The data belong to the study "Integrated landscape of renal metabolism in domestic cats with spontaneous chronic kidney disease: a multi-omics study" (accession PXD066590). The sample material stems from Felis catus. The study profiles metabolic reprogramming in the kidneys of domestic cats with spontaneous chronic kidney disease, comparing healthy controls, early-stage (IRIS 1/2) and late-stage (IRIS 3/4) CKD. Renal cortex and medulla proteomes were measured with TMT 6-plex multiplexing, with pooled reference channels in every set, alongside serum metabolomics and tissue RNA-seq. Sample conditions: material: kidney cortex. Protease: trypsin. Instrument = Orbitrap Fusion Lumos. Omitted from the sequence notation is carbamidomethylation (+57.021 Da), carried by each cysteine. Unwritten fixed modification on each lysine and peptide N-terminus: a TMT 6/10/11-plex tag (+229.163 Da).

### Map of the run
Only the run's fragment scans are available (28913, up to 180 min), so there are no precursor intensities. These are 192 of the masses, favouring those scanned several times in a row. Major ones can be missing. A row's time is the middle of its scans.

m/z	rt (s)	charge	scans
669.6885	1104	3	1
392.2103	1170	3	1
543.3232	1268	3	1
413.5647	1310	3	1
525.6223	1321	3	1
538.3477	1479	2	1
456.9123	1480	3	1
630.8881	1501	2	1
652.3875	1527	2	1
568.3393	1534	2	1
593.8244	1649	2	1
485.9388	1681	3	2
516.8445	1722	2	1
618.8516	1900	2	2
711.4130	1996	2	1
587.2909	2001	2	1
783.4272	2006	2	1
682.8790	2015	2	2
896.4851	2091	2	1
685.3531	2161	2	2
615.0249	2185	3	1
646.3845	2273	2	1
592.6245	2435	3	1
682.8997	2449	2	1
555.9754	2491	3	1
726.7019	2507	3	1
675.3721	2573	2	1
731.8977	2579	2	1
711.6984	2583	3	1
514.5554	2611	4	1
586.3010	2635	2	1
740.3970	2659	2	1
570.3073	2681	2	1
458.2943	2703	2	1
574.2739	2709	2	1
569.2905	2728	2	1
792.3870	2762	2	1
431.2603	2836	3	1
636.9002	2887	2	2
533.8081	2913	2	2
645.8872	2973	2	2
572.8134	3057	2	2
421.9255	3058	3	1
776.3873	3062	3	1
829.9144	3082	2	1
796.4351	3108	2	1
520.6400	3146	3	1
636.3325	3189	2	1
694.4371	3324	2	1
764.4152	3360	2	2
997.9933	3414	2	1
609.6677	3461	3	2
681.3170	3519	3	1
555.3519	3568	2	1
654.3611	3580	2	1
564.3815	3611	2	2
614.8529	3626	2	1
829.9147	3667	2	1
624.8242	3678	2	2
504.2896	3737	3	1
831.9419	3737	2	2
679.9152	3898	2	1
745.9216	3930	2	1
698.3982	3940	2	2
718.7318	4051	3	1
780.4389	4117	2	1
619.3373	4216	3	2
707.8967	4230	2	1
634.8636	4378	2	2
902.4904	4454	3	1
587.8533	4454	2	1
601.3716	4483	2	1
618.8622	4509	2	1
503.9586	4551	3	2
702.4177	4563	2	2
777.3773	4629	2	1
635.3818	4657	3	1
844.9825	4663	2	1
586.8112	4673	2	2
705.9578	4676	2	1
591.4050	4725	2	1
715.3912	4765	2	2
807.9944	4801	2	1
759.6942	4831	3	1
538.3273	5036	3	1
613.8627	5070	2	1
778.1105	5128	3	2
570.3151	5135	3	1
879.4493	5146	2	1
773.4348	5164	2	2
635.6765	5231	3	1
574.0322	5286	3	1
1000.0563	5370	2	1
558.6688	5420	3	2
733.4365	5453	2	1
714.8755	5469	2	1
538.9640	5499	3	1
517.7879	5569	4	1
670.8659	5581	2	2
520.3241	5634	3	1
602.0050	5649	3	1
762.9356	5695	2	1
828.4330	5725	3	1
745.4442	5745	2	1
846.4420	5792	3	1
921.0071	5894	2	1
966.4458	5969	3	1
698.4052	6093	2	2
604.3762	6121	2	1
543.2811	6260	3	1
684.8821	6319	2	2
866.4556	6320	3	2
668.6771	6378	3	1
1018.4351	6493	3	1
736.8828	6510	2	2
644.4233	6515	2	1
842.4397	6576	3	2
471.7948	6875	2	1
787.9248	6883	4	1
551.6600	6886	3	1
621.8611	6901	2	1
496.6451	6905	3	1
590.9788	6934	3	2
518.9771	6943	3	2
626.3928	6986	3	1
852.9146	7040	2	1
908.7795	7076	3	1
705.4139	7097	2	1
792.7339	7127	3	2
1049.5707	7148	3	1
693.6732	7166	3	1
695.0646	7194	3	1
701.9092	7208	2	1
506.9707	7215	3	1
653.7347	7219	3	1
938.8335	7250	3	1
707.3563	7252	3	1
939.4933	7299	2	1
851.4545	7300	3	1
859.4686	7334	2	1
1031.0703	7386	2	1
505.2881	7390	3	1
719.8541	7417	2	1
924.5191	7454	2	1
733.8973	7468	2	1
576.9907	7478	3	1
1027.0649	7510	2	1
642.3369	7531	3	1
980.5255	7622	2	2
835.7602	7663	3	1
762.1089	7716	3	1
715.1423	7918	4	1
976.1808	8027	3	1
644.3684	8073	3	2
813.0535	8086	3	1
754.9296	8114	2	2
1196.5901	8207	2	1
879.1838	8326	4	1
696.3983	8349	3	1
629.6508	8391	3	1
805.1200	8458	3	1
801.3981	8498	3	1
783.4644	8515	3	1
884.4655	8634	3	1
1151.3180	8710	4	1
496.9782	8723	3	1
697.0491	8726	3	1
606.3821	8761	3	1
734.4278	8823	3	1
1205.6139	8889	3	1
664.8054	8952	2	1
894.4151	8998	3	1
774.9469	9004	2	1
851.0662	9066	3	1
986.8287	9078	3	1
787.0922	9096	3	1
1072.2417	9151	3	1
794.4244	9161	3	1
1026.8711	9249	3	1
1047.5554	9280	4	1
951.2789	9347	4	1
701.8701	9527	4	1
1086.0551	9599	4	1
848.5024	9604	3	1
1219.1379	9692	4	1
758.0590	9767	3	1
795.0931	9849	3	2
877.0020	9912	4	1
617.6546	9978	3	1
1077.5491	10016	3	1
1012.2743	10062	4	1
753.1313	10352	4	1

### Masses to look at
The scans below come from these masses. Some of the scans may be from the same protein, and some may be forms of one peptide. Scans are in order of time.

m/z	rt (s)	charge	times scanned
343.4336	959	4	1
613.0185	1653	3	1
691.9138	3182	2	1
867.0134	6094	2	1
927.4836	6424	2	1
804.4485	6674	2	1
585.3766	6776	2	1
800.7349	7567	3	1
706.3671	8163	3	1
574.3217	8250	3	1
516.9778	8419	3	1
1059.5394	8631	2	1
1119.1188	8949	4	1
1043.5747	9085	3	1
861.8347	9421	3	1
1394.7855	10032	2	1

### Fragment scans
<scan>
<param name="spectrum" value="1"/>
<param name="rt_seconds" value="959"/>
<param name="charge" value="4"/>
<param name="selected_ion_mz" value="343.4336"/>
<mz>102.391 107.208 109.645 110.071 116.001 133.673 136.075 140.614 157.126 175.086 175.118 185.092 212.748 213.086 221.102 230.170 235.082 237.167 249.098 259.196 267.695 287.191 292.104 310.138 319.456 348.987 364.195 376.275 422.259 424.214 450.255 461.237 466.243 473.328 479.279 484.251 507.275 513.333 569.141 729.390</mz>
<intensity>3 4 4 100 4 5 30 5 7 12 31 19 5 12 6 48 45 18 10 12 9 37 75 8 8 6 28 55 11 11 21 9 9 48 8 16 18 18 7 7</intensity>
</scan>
Peak identities:
- 175.12: y1 +R
- 484.25: y4 +PPD
- 364.20: y6²⁺ +SR
- 461.24: y8²⁺ +GH
- 287.19: b1 +G
- 450.26: b2 +Y
- 507.28: b3 +G
- 466.24: y4-H2O
- 424.21: y7-NH3²⁺
- 259.20: a1
- 422.26: a2
- 479.28: a3
- 185.09: internal PD-CO
- 213.09: internal PD
- 310.14: internal PPD
- 110.07: immonium H
- 136.08: immonium Y
- 230.17: whole tag
Call: GYGHSRPPDR
Probability: 99%

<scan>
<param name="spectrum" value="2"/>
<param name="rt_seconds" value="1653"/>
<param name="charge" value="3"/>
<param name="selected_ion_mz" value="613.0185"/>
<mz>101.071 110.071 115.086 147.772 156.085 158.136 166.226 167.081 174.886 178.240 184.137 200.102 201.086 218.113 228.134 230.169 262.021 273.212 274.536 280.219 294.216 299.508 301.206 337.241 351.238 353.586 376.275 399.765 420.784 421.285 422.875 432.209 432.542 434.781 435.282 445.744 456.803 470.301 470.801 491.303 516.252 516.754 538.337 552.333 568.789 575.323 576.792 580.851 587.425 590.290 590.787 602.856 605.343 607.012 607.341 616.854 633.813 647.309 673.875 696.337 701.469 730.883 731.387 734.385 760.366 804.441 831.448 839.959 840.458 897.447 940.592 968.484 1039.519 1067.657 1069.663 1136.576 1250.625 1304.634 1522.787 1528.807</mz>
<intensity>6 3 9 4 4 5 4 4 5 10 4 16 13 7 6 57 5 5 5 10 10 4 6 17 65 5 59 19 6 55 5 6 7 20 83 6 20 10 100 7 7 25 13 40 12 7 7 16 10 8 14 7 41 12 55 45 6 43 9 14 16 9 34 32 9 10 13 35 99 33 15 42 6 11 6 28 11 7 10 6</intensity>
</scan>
Peak identities:
- 376.28: y1 +K
- 491.30: y2 +D
- 605.34: y3 +N
- 734.39: y4 +E
- 897.45: y5 +Y
- 968.48: y6 +A
- 1039.52: y7 +A
- 1136.58: y8 +P
- 568.79: y8²⁺
- 1250.63: y9 +N
- 587.43: b1 +K
- 294.22: b1²⁺
- 701.47: b2 +N
- 351.24: b2²⁺
- 399.77: b3²⁺ +P
- 435.28: b4²⁺ +A
- 940.59: b5 +A
- 470.80: b5²⁺
- 552.33: b6²⁺ +Y
- 616.85: b7²⁺ +E
- 673.88: b8²⁺ +N
- 731.39: b9²⁺ +D
- 607.01: prec-H2O³⁺
- 607.34: prec-NH3³⁺
- 230.17: whole tag
Call: KNPAAYENDK
Probability: 99%

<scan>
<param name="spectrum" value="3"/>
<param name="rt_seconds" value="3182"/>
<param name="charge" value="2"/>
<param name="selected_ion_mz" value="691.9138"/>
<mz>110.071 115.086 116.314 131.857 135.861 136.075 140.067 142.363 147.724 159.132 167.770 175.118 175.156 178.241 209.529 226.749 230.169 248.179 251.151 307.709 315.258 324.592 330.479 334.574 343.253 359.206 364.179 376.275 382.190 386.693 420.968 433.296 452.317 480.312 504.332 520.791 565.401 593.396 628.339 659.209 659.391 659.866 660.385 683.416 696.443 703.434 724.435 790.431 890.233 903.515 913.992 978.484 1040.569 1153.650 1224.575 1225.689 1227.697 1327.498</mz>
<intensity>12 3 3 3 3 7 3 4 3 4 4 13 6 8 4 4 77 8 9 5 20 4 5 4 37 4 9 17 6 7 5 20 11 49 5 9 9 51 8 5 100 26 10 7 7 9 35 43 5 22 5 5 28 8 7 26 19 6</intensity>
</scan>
Peak identities:
- 376.28: y1 +K
- 433.30: y2 +G
- 659.39: y4 +PE
- 790.43: y5 +M
- 903.52: y6 +L
- 1040.57: y7 +H
- 520.79: y7²⁺
- 343.25: b1 +L
- 480.31: b2 +H
- 593.40: b3 +L
- 724.44: b4 +M
- 315.26: a1
- 452.32: a2
- 565.40: a3
- 696.44: a4
- 251.15: internal HL
- 382.19: internal HLM
- 110.07: immonium H
- 230.17: whole tag
Call: LHLMPEGK
Probability: 99%

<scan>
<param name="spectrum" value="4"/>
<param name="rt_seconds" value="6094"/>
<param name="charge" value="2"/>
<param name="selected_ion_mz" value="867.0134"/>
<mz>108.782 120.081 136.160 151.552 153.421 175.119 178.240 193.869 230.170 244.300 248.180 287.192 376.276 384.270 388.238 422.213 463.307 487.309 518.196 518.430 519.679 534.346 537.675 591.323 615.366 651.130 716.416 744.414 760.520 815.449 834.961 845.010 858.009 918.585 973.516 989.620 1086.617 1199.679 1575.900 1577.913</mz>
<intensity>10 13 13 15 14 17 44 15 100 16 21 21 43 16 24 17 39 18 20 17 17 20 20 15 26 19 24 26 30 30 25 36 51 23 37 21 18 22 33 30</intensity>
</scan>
Peak identities:
- 376.28: y1 +K
- 463.31: y2 +S
- 534.35: y3 +A
- 760.52: y5 +LL
- 918.59: y7 +GT
- 989.62: y8 +A
- 287.19: b1 +G
- 388.24: b2 +T
- 487.31: b3 +V
- 615.37: b4 +Q
- 744.41: b5 +E
- 815.45: b6 +A
- 973.52: b8 +GT
- 1199.68: b10 +LL
- 716.42: a5
- 858.01: prec-H2O²⁺
- 230.17: whole tag
Call: GTVQEAGTLLASK
Probability: 99%

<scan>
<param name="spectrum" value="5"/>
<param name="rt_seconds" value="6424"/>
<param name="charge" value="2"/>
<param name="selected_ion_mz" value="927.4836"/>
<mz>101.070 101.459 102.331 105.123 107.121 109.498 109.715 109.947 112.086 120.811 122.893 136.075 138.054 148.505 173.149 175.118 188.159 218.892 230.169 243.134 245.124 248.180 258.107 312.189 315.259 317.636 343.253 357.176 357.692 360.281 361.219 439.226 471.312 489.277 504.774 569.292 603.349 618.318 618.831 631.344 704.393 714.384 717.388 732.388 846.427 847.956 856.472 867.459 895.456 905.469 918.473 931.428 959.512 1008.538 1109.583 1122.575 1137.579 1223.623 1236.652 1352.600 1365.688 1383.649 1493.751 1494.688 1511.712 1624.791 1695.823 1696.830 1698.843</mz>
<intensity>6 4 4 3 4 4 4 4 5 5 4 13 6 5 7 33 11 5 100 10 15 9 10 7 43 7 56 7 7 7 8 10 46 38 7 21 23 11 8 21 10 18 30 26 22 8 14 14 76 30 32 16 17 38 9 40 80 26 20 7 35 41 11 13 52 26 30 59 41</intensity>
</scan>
Peak identities:
- 175.12: y1 +R
- 361.22: y3 +VS
- 489.28: y4 +Q
- 618.32: y5 +E
- 717.39: y6 +V
- 846.43: y7 +E
- 959.51: y8 +I
- 1122.58: y9 +Y
- 1223.62: y10 +T
- 1383.65: y11 +C
- 1511.71: y12 +Q
- 343.25: b1 +L
- 471.31: b2 +Q
- 631.34: b3 +C
- 732.39: b4 +T
- 895.46: b5 +Y
- 1008.54: b6 +I
- 1137.58: b7 +E
- 1236.65: b8 +V
- 1365.69: b9 +E
- 1493.75: b10 +Q
- 245.12: y2-NH3
- 1494.69: y12-NH3
- 714.38: b4-H2O
- 315.26: a1
- 603.35: a3
- 704.39: a4
- 867.46: a5
- 1109.58: a7
- 918.47: prec-H2O²⁺
- 243.13: internal IE
- 258.11: internal EQ
- 357.18: internal VEQ
- 101.07: immonium Q
- 112.09: immonium R-NH3
- 136.08: immonium Y
- 230.17: whole tag
Call: LQCTYIEVEQVSR
Probability: 99%

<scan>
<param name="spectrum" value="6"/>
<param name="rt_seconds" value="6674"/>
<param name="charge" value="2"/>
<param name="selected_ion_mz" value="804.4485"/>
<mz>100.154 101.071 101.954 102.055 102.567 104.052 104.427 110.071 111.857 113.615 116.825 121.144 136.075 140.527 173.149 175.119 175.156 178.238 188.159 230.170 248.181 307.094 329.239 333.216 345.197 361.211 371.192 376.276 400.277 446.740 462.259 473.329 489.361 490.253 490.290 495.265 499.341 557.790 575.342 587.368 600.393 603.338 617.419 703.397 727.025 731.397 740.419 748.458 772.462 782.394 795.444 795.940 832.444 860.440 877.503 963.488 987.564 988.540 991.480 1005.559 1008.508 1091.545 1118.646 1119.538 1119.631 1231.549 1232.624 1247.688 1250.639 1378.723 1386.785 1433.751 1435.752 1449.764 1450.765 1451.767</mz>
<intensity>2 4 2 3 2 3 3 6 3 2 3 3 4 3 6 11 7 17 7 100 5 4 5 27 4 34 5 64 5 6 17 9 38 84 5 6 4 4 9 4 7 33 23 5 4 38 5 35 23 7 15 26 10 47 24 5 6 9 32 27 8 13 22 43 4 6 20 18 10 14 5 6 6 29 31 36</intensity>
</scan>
Peak identities:
- 376.28: y1 +K
- 489.36: y2 +L
- 617.42: y3 +Q
- 748.46: y4 +M
- 877.50: y5 +E
- 1005.56: y6 +Q
- 1118.65: y7 +L
- 1247.69: y8 +E
- 361.21: b1 +M
- 490.25: b2 +E
- 603.34: b3 +L
- 731.40: b4 +Q
- 860.44: b5 +E
- 991.48: b6 +M
- 1119.54: b7 +Q
- 1232.62: b8 +L
- 600.39: y3-NH3
- 988.54: y6-NH3
- 333.22: a1
- 462.26: a2
- 575.34: a3
- 703.40: a4
- 832.44: a5
- 963.49: a6
- 1091.55: a7
- 795.44: prec-H2O²⁺
- 795.94: prec-NH3²⁺
- 371.19: internal ELQ
- 101.07: immonium Q
- 102.06: immonium E
- 104.05: immonium M
- 230.17: whole tag
Call: MELQEMQLK
Probability: 50%
Close rivals: MEIQEMQLK - 50%
Mass alone cannot separate the I and L versions.

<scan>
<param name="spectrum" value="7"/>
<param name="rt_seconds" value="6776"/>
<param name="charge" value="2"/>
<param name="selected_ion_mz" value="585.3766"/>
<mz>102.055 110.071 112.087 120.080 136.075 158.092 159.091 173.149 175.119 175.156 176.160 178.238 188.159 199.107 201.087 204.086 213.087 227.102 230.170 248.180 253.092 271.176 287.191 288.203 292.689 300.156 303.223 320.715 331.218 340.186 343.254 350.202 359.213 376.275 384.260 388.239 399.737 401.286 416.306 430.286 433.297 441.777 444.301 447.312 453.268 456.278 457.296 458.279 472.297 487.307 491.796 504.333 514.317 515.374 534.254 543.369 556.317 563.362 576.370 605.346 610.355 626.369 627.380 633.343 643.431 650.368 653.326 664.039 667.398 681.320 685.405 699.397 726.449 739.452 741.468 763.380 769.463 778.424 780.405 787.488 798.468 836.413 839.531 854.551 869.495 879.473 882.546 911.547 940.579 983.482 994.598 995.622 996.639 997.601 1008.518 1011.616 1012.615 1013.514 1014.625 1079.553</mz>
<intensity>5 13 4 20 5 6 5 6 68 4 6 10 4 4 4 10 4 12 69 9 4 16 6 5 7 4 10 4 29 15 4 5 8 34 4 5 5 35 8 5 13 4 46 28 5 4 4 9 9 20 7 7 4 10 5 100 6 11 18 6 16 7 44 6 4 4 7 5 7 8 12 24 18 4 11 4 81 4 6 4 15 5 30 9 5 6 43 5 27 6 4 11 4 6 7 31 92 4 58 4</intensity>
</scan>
Peak identities:
- 175.12: y1 +R
- 288.20: y2 +I
- 401.29: y3 +L
- 627.38: y5 +PE
- 726.45: y6 +V
- 839.53: y7 +L
- 331.22: b1 +T
- 444.30: b2 +L
- 543.37: b3 +V
- 769.46: b5 +PE
- 882.55: b6 +L
- 158.09: y1-NH3
- 271.18: y2-NH3
- 384.26: y3-NH3
- 610.36: y5-NH3
- 303.22: a1
- 416.31: a2
- 515.37: a3
- 741.47: a5
- 854.55: a6
- 576.37: prec-H2O²⁺
- 199.11: internal PE-CO
- 227.10: internal PE
- 340.19: internal PEL
- 453.27: internal PELI
- 102.06: immonium E
- 112.09: immonium R-NH3
- 230.17: whole tag
Call: TLVPELIR
Probability: 99%

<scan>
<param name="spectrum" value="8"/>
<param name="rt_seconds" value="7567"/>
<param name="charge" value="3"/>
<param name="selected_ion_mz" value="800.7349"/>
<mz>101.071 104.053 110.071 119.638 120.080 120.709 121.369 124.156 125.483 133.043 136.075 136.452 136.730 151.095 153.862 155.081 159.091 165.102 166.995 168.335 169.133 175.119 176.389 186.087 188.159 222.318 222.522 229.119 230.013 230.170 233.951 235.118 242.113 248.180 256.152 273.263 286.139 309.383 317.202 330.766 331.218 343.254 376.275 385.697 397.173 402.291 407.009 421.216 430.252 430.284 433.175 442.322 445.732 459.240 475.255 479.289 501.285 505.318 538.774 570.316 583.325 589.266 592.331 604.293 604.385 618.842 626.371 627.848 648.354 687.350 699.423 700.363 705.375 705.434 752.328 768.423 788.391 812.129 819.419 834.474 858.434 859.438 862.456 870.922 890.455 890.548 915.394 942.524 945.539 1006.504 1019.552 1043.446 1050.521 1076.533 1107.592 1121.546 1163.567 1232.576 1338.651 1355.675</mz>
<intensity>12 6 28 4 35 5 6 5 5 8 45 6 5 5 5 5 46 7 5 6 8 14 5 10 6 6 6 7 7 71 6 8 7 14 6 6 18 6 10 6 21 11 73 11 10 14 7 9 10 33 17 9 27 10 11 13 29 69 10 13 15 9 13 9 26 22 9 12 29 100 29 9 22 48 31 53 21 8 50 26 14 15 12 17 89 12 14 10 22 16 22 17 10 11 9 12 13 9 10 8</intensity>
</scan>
Peak identities:
- 376.28: y1 +K
- 505.32: y2 +E
- 604.39: y3 +V
- 705.43: y4 +T
- 834.47: y5 +E
- 1019.55: y7 +GQ
- 430.25: b2 +AE
- 501.29: b3 +A
- 648.35: b4 +F
- 705.38: b5 +G
- 819.42: b6 +N
- 890.46: b7 +A
- 1076.53: b8 +W
- 1163.57: b9 +S
- 1232.58: b10-H2O
- 862.46: a7
- 101.07: immonium Q
- 104.05: immonium M
- 120.08: immonium F
- 159.09: immonium W
- 230.17: whole tag
Call: AEAFGNAWSSMGQETVEK
Probability: 99%

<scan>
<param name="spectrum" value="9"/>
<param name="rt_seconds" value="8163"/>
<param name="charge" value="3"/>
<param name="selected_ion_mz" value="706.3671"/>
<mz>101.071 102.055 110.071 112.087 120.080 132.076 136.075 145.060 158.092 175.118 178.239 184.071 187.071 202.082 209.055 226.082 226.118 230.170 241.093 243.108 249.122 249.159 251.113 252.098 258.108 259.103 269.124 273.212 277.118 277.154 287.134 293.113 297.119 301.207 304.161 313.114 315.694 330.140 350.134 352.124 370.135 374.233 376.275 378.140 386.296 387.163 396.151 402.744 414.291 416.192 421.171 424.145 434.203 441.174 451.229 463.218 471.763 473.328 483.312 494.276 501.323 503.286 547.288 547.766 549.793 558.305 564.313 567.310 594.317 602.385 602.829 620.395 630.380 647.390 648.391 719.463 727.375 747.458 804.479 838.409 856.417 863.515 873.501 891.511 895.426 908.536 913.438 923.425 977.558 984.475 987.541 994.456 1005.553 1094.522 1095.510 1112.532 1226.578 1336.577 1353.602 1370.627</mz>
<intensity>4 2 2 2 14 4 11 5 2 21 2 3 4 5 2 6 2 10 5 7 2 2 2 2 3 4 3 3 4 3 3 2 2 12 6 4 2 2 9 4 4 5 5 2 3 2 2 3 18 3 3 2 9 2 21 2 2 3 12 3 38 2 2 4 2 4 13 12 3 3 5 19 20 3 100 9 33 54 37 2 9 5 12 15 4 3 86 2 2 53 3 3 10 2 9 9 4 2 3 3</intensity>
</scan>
Peak identities:
- 175.12: y1 +R
- 304.16: y2 +E
- 451.23: y3 +F
- 226.12: y3²⁺
- 564.31: y4 +I
- 727.38: y5 +Y
- 856.42: y6 +E
- 913.44: y7 +G
- 984.48: y8 +A
- 1112.53: y9 +Q
- 1226.58: y10 +N
- 1370.63: y12 +GS
- 301.21: b1 +A
- 414.29: b2 +I
- 501.32: b3 +S
- 648.39: b4 +F
- 747.46: b5 +V
- 804.48: b6 +G
- 891.51: b7 +S
- 1005.55: b8 +N
- 158.09: y1-NH3
- 287.13: y2-NH3
- 434.20: y3-NH3
- 547.29: y4-NH3
- 838.41: y6-H2O
- 895.43: y7-H2O
- 1094.52: y9-H2O
- 1095.51: y9-NH3
- 547.77: y9-H2O²⁺
- 1353.60: y12-NH3
- 483.31: b3-H2O
- 630.38: b4-H2O
- 873.50: b7-H2O
- 987.54: b8-H2O
- 273.21: a1
- 386.30: a2
- 473.33: a3
- 620.40: a4
- 719.46: a5
- 863.52: a7
- 977.56: a8
- 145.06: internal GS
- 184.07: internal SN-H2O
- 187.07: internal GE
- 202.08: internal SN
- 241.09: internal GSN-H2O
- 243.11: internal NQ
- 249.12: internal FE-CO
- 249.16: internal YI-CO
- 258.11: internal AGE
- 259.10: internal GSN
- 277.12: internal FE
- 277.15: internal YI
- 293.11: internal EY
- 330.14: internal SNQ
- 350.13: internal GEY
- 387.16: internal GSNQ
- 421.17: internal AGEY
- 463.22: internal GEYI
- 101.07: immonium Q
- 102.06: immonium E
- 112.09: immonium R-NH3
- 120.08: immonium F
- 136.08: immonium Y
- 230.17: whole tag
Call: AISFVGSNQAGEYIFER
Probability: 99%

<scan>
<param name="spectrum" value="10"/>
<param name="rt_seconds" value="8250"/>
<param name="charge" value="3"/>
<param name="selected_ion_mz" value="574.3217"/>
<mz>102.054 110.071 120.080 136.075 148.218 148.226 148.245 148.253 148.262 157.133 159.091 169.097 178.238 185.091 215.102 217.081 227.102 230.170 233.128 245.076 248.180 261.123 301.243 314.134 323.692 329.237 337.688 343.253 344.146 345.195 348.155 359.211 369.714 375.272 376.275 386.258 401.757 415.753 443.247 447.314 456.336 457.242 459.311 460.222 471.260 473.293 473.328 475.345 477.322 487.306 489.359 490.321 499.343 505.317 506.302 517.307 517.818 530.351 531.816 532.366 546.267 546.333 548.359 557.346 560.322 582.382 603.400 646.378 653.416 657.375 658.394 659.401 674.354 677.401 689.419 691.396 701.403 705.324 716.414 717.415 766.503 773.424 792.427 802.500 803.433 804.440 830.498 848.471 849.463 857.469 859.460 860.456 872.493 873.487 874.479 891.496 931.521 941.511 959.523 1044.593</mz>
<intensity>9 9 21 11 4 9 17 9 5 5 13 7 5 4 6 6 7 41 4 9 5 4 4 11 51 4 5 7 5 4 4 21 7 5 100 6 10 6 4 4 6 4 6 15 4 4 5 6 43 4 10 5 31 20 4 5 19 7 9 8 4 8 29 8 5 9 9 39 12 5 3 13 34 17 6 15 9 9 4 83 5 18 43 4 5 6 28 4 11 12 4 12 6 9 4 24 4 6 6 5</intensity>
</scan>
Peak identities:
- 376.28: y1 +K
- 505.32: y2 +E
- 691.40: y3 +W
- 849.46: y5 +SA
- 359.21: b1 +E
- 674.35: b4 +LSD
- 773.42: b5 +V
- 872.49: b6 +V
- 959.52: b7 +S
- 487.31: y2-H2O
- 337.69: y3-NH3²⁺
- 941.51: b7-H2O
- 102.05: immonium E
- 159.09: immonium W
- 230.17: whole tag
Call: ELSDVVSAWEK
Probability: 99%
Further peaks fit a co-eluting peptide: VGLM[Oxidation]AIVDEATK (3+, m/z 574.34): b2 386.26, y2 477.32, b3 499.34, y3 548.36, b4 646.38, y4 677.40, b5 717.42, y5 792.43, b6 830.50, y6 891.50, b8 1044.59

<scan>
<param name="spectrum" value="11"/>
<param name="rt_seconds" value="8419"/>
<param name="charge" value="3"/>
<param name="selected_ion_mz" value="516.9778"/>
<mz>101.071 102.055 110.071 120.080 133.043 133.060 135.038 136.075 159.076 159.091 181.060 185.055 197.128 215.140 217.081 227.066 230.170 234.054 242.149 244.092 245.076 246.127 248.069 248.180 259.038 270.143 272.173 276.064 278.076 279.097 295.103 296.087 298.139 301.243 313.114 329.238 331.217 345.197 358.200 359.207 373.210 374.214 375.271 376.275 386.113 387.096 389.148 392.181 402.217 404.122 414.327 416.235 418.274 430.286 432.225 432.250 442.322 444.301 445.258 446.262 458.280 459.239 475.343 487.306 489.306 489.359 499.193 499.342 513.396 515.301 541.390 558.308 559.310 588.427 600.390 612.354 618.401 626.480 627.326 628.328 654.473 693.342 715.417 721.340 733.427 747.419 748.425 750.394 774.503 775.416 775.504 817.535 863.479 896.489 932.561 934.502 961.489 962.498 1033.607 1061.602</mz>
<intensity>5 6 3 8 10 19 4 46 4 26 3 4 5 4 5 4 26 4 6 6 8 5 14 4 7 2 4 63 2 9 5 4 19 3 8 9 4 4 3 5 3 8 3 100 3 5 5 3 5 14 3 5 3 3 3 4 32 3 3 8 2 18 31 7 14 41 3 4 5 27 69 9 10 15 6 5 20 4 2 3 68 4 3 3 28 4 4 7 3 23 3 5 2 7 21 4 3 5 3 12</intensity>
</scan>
Peak identities:
- 376.28: y1 +K
- 475.34: y2 +V
- 588.43: y3 +I
- 774.50: y4 +W
- 345.20: b1 +D
- 402.22: b2 +G
- 515.30: b3 +I
- 612.35: b4 +P
- 775.42: b5 +Y
- 961.49: b6 +W
- 487.31: a3
- 747.42: a5
- 136.08: immonium Y
- 159.09: immonium W
- 230.17: whole tag
Call: DGIPYWIVK
Probability: 99%

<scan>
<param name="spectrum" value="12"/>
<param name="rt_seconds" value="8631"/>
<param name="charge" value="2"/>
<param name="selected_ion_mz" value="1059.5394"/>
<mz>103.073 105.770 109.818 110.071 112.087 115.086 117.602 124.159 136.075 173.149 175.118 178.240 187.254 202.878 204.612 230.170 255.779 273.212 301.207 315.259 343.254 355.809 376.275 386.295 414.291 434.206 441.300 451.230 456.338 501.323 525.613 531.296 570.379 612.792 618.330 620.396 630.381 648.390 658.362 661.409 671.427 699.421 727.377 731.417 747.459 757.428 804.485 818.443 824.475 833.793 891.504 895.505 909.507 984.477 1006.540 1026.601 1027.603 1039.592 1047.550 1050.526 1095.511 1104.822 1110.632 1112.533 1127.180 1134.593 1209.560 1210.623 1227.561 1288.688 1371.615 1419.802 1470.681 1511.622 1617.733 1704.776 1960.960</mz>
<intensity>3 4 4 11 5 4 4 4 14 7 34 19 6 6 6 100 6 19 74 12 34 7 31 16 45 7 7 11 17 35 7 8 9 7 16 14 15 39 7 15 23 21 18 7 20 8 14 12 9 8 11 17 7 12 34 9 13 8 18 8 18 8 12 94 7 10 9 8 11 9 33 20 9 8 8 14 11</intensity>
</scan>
Against scan 9, this peptide measures about 0.98 Da heavier. Recurring here: scan 9's b5, b6, b7, y1, y3, y5, y8 and y9. Shifted by that mass: that scan's b8 to 1006.54, y10 to 1227.56, y12 to 1371.62.
Peak identities:
- 175.12: y1 +R
- 451.23: y3 +FE
- 727.38: y5 +YI
- 984.48: y8 +AGE
- 1112.53: y9 +Q
- 1227.56: y10 +N[Deamidated]
- 1371.62: y12 +GS
- 1470.68: y13 +V
- 1704.78: y15 +SF
- 301.21: b1 +A
- 414.29: b2 +I
- 501.32: b3 +S
- 648.39: b4 +F
- 747.46: b5 +V
- 804.49: b6 +G
- 891.50: b7 +S
- 1006.54: b8 +N[Deamidated]
- 1134.59: b9 +Q
- 434.21: y3-NH3
- 1095.51: y9-NH3
- 1209.56: y10-H2O
- 630.38: b4-H2O
- 273.21: a1
- 386.30: a2
- 620.40: a4
- 1050.53: prec-H2O²⁺
- 112.09: immonium R-NH3
- 136.08: immonium Y
- 230.17: whole tag
Call: AISFVGSN[Deamidated]QAGEYIFER
Probability: 99%

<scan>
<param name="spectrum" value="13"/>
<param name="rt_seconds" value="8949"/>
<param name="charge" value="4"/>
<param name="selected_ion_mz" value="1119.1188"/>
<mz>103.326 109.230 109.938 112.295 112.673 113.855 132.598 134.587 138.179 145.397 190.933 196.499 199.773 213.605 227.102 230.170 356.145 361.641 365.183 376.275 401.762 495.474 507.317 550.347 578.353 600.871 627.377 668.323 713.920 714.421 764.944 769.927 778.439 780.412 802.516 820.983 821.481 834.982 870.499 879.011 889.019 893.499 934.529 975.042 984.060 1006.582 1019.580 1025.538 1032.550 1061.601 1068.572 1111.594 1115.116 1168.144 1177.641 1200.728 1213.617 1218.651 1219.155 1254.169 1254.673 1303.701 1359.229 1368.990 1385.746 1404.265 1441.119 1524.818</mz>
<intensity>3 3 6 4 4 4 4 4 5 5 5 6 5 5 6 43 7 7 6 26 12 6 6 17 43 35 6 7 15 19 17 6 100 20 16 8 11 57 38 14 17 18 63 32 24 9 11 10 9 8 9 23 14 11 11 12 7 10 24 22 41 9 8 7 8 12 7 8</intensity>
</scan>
Peak identities: nothing assigned
Call: none found
Some peaks fit a peptide that may have been co-isolated: QSKPVTTPEEIAQVATISANGDKEIGNIISDAMK (4+, m/z 1118.87): y1 376.28, y2 507.32, y3 578.35, y5 780.41, b3 802.52, y6 893.50, y7 1006.58, y9 1177.64, b7 1200.73

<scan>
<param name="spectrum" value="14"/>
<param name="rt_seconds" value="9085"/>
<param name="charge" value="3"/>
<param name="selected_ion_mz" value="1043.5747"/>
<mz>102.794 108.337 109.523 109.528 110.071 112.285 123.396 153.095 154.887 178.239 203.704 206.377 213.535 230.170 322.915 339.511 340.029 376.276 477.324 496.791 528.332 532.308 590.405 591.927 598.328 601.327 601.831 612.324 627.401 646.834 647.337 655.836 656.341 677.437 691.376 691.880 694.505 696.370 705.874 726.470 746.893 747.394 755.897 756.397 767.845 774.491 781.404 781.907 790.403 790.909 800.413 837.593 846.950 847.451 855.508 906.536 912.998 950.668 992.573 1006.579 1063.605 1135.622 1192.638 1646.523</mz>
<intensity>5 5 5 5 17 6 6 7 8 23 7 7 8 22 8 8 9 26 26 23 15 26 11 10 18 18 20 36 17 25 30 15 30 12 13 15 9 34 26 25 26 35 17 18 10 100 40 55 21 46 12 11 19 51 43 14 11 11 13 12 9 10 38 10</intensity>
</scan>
Peak identities:
- 376.28: y1 +K
- 477.32: y2 +T
- 590.41: y3 +I
- 677.44: y4 +S
- 774.49: y5 +P
- 1006.58: y7 +TM
- 1135.62: y8 +E
- 1192.64: y9 +G
- 528.33: b3 +GLQ
- 627.40: b4 +V
- 726.47: b5 +V
- 855.51: b6 +E
- 992.57: b7 +H
- 496.79: b7²⁺
- 1063.61: b8 +A
- 532.31: b8²⁺
- 612.32: b9²⁺ +C
- 655.84: b10²⁺ +S
- 755.90: b12²⁺ +VT
- 646.83: b10-H2O²⁺
- 696.37: b11-H2O²⁺
- 746.89: b12-H2O²⁺
- 790.40: b13-H2O²⁺
- 790.91: b13-NH3²⁺
- 846.95: b14-H2O²⁺
- 847.45: b14-NH3²⁺
- 110.07: immonium H
- 230.17: whole tag
- 647.34: b10-H2O²⁺+i
- 747.39: b12-H2O²⁺+i
- 756.40: b12²⁺+i
Call: GLQVVEHACSVTSLLLGETMPSITK
Probability: 99%

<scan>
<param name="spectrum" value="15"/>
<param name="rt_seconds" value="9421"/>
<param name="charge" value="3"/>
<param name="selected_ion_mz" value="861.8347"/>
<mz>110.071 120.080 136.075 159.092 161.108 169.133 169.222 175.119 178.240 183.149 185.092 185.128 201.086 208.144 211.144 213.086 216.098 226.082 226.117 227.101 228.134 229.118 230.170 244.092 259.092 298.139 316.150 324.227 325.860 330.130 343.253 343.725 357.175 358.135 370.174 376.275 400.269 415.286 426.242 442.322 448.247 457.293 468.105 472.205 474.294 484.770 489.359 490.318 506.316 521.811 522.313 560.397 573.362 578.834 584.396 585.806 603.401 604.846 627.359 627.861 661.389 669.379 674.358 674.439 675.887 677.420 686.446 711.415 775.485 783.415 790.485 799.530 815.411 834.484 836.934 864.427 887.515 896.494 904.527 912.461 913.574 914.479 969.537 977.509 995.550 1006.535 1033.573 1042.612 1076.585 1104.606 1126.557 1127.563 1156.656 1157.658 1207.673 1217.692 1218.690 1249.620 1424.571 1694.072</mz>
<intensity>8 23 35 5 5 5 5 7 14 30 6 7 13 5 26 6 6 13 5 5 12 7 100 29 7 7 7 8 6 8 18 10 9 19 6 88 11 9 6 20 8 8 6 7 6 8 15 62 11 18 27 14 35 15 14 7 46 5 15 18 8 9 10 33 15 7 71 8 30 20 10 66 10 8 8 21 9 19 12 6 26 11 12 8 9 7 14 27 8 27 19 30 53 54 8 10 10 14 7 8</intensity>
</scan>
Peak identities:
- 376.28: y1 +K
- 490.32: y2 +N
- 603.40: y3 +L
- 674.44: y4 +A
- 775.49: y5 +T
- 904.53: y6 +E
- 1033.57: y7 +E
- 1104.61: y8 +A
- 1217.69: y9 +L
- 343.25: b1 +I
- 442.32: b2 +V
- 573.36: b3 +M
- 686.45: b4 +L
- 799.53: b5 +I
- 913.57: b6 +N
- 1042.61: b7 +E
- 1156.66: b8 +N
- 324.23: internal PLL
- 330.13: internal AEE
- 357.18: internal INE
- 358.14: internal NEN
- 230.17: whole tag
- 1157.66: b8+i
- 1218.69: y9+i
Call: IVMLINENPLLAEETALNK
Probability: 99%

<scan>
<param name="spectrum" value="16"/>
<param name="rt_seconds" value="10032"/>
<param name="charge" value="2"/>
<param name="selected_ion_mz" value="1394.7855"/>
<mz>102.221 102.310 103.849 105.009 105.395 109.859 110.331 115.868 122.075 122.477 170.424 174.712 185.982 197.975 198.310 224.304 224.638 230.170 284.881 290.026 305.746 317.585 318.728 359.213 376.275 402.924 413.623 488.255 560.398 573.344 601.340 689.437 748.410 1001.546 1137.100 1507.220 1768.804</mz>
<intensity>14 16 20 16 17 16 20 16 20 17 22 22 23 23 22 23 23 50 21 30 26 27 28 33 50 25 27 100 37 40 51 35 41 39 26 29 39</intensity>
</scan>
Peak identities:
- 376.28: y1 +K
- 560.40: y3 +AI
- 689.44: y4 +E
- 359.21: b1 +E
- 488.26: b2 +E
- 601.34: b3 +I
- 748.41: b4 +F
- 1001.55: b7 +GPV
- 573.34: a3
- 230.17: whole tag
Call: EEIFGPVLVVLETDTLDEAIK
Probability: 90%

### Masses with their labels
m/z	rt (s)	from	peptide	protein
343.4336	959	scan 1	GYGHSRPPDR	BPHL
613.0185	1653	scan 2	KNPAAYENDK	UQCRQ
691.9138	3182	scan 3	LHLMPEGK	BPHL
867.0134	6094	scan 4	GTVQEAGTLLASK	ANKMY2
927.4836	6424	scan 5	LQCTYIEVEQVSR	SCRN2
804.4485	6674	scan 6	MELQEMQLK (I or L uncertain)	TPM4
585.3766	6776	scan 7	TLVPELIR	MMUT
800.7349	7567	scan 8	AEAFGNAWSSMGQETVEK	COMMD10
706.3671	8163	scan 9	AISFVGSNQAGEYIFER	ALDH6A1
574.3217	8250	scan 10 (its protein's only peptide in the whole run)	ELSDVVSAWEK	GOLGA4 (rests on one peptide)
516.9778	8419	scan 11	DGIPYWIVK	Cathepsin H (A0ABI7ZE74)
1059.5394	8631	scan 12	AISFVGSN[Deamidated]QAGEYIFER	ALDH6A1
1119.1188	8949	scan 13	unknown	-
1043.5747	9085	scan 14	GLQVVEHACSVTSLLLGETMPSITK	ALDH6A1
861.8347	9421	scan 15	IVMLINENPLLAEETALNK	ANKMY2
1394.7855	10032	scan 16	EEIFGPVLVVLETDTLDEAIK	ALDH6A1

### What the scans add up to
- Scans 1 and 3: 2 peptides of AB hydrolase-1 domain-containing protein (BPHL, A0ABI7ZMW6). These scans cover residues 98-107 and 264-271 of its 291 residues.
- Scans 4 and 15: 2 peptides of MYND-type domain-containing protein (ANKMY2, A0ABI7VZK3). These scans cover residues 23-35 and 178-196 of its 457 residues.
- Scans 9, 12, 14 and 16: 3 peptides of methylmalonate-semialdehyde dehydrogenase (CoA acylating) (ALDH6A1, A0ABI8AAA9). These scans cover residues 176-200, 291-307 and 451-471 of its 570 residues.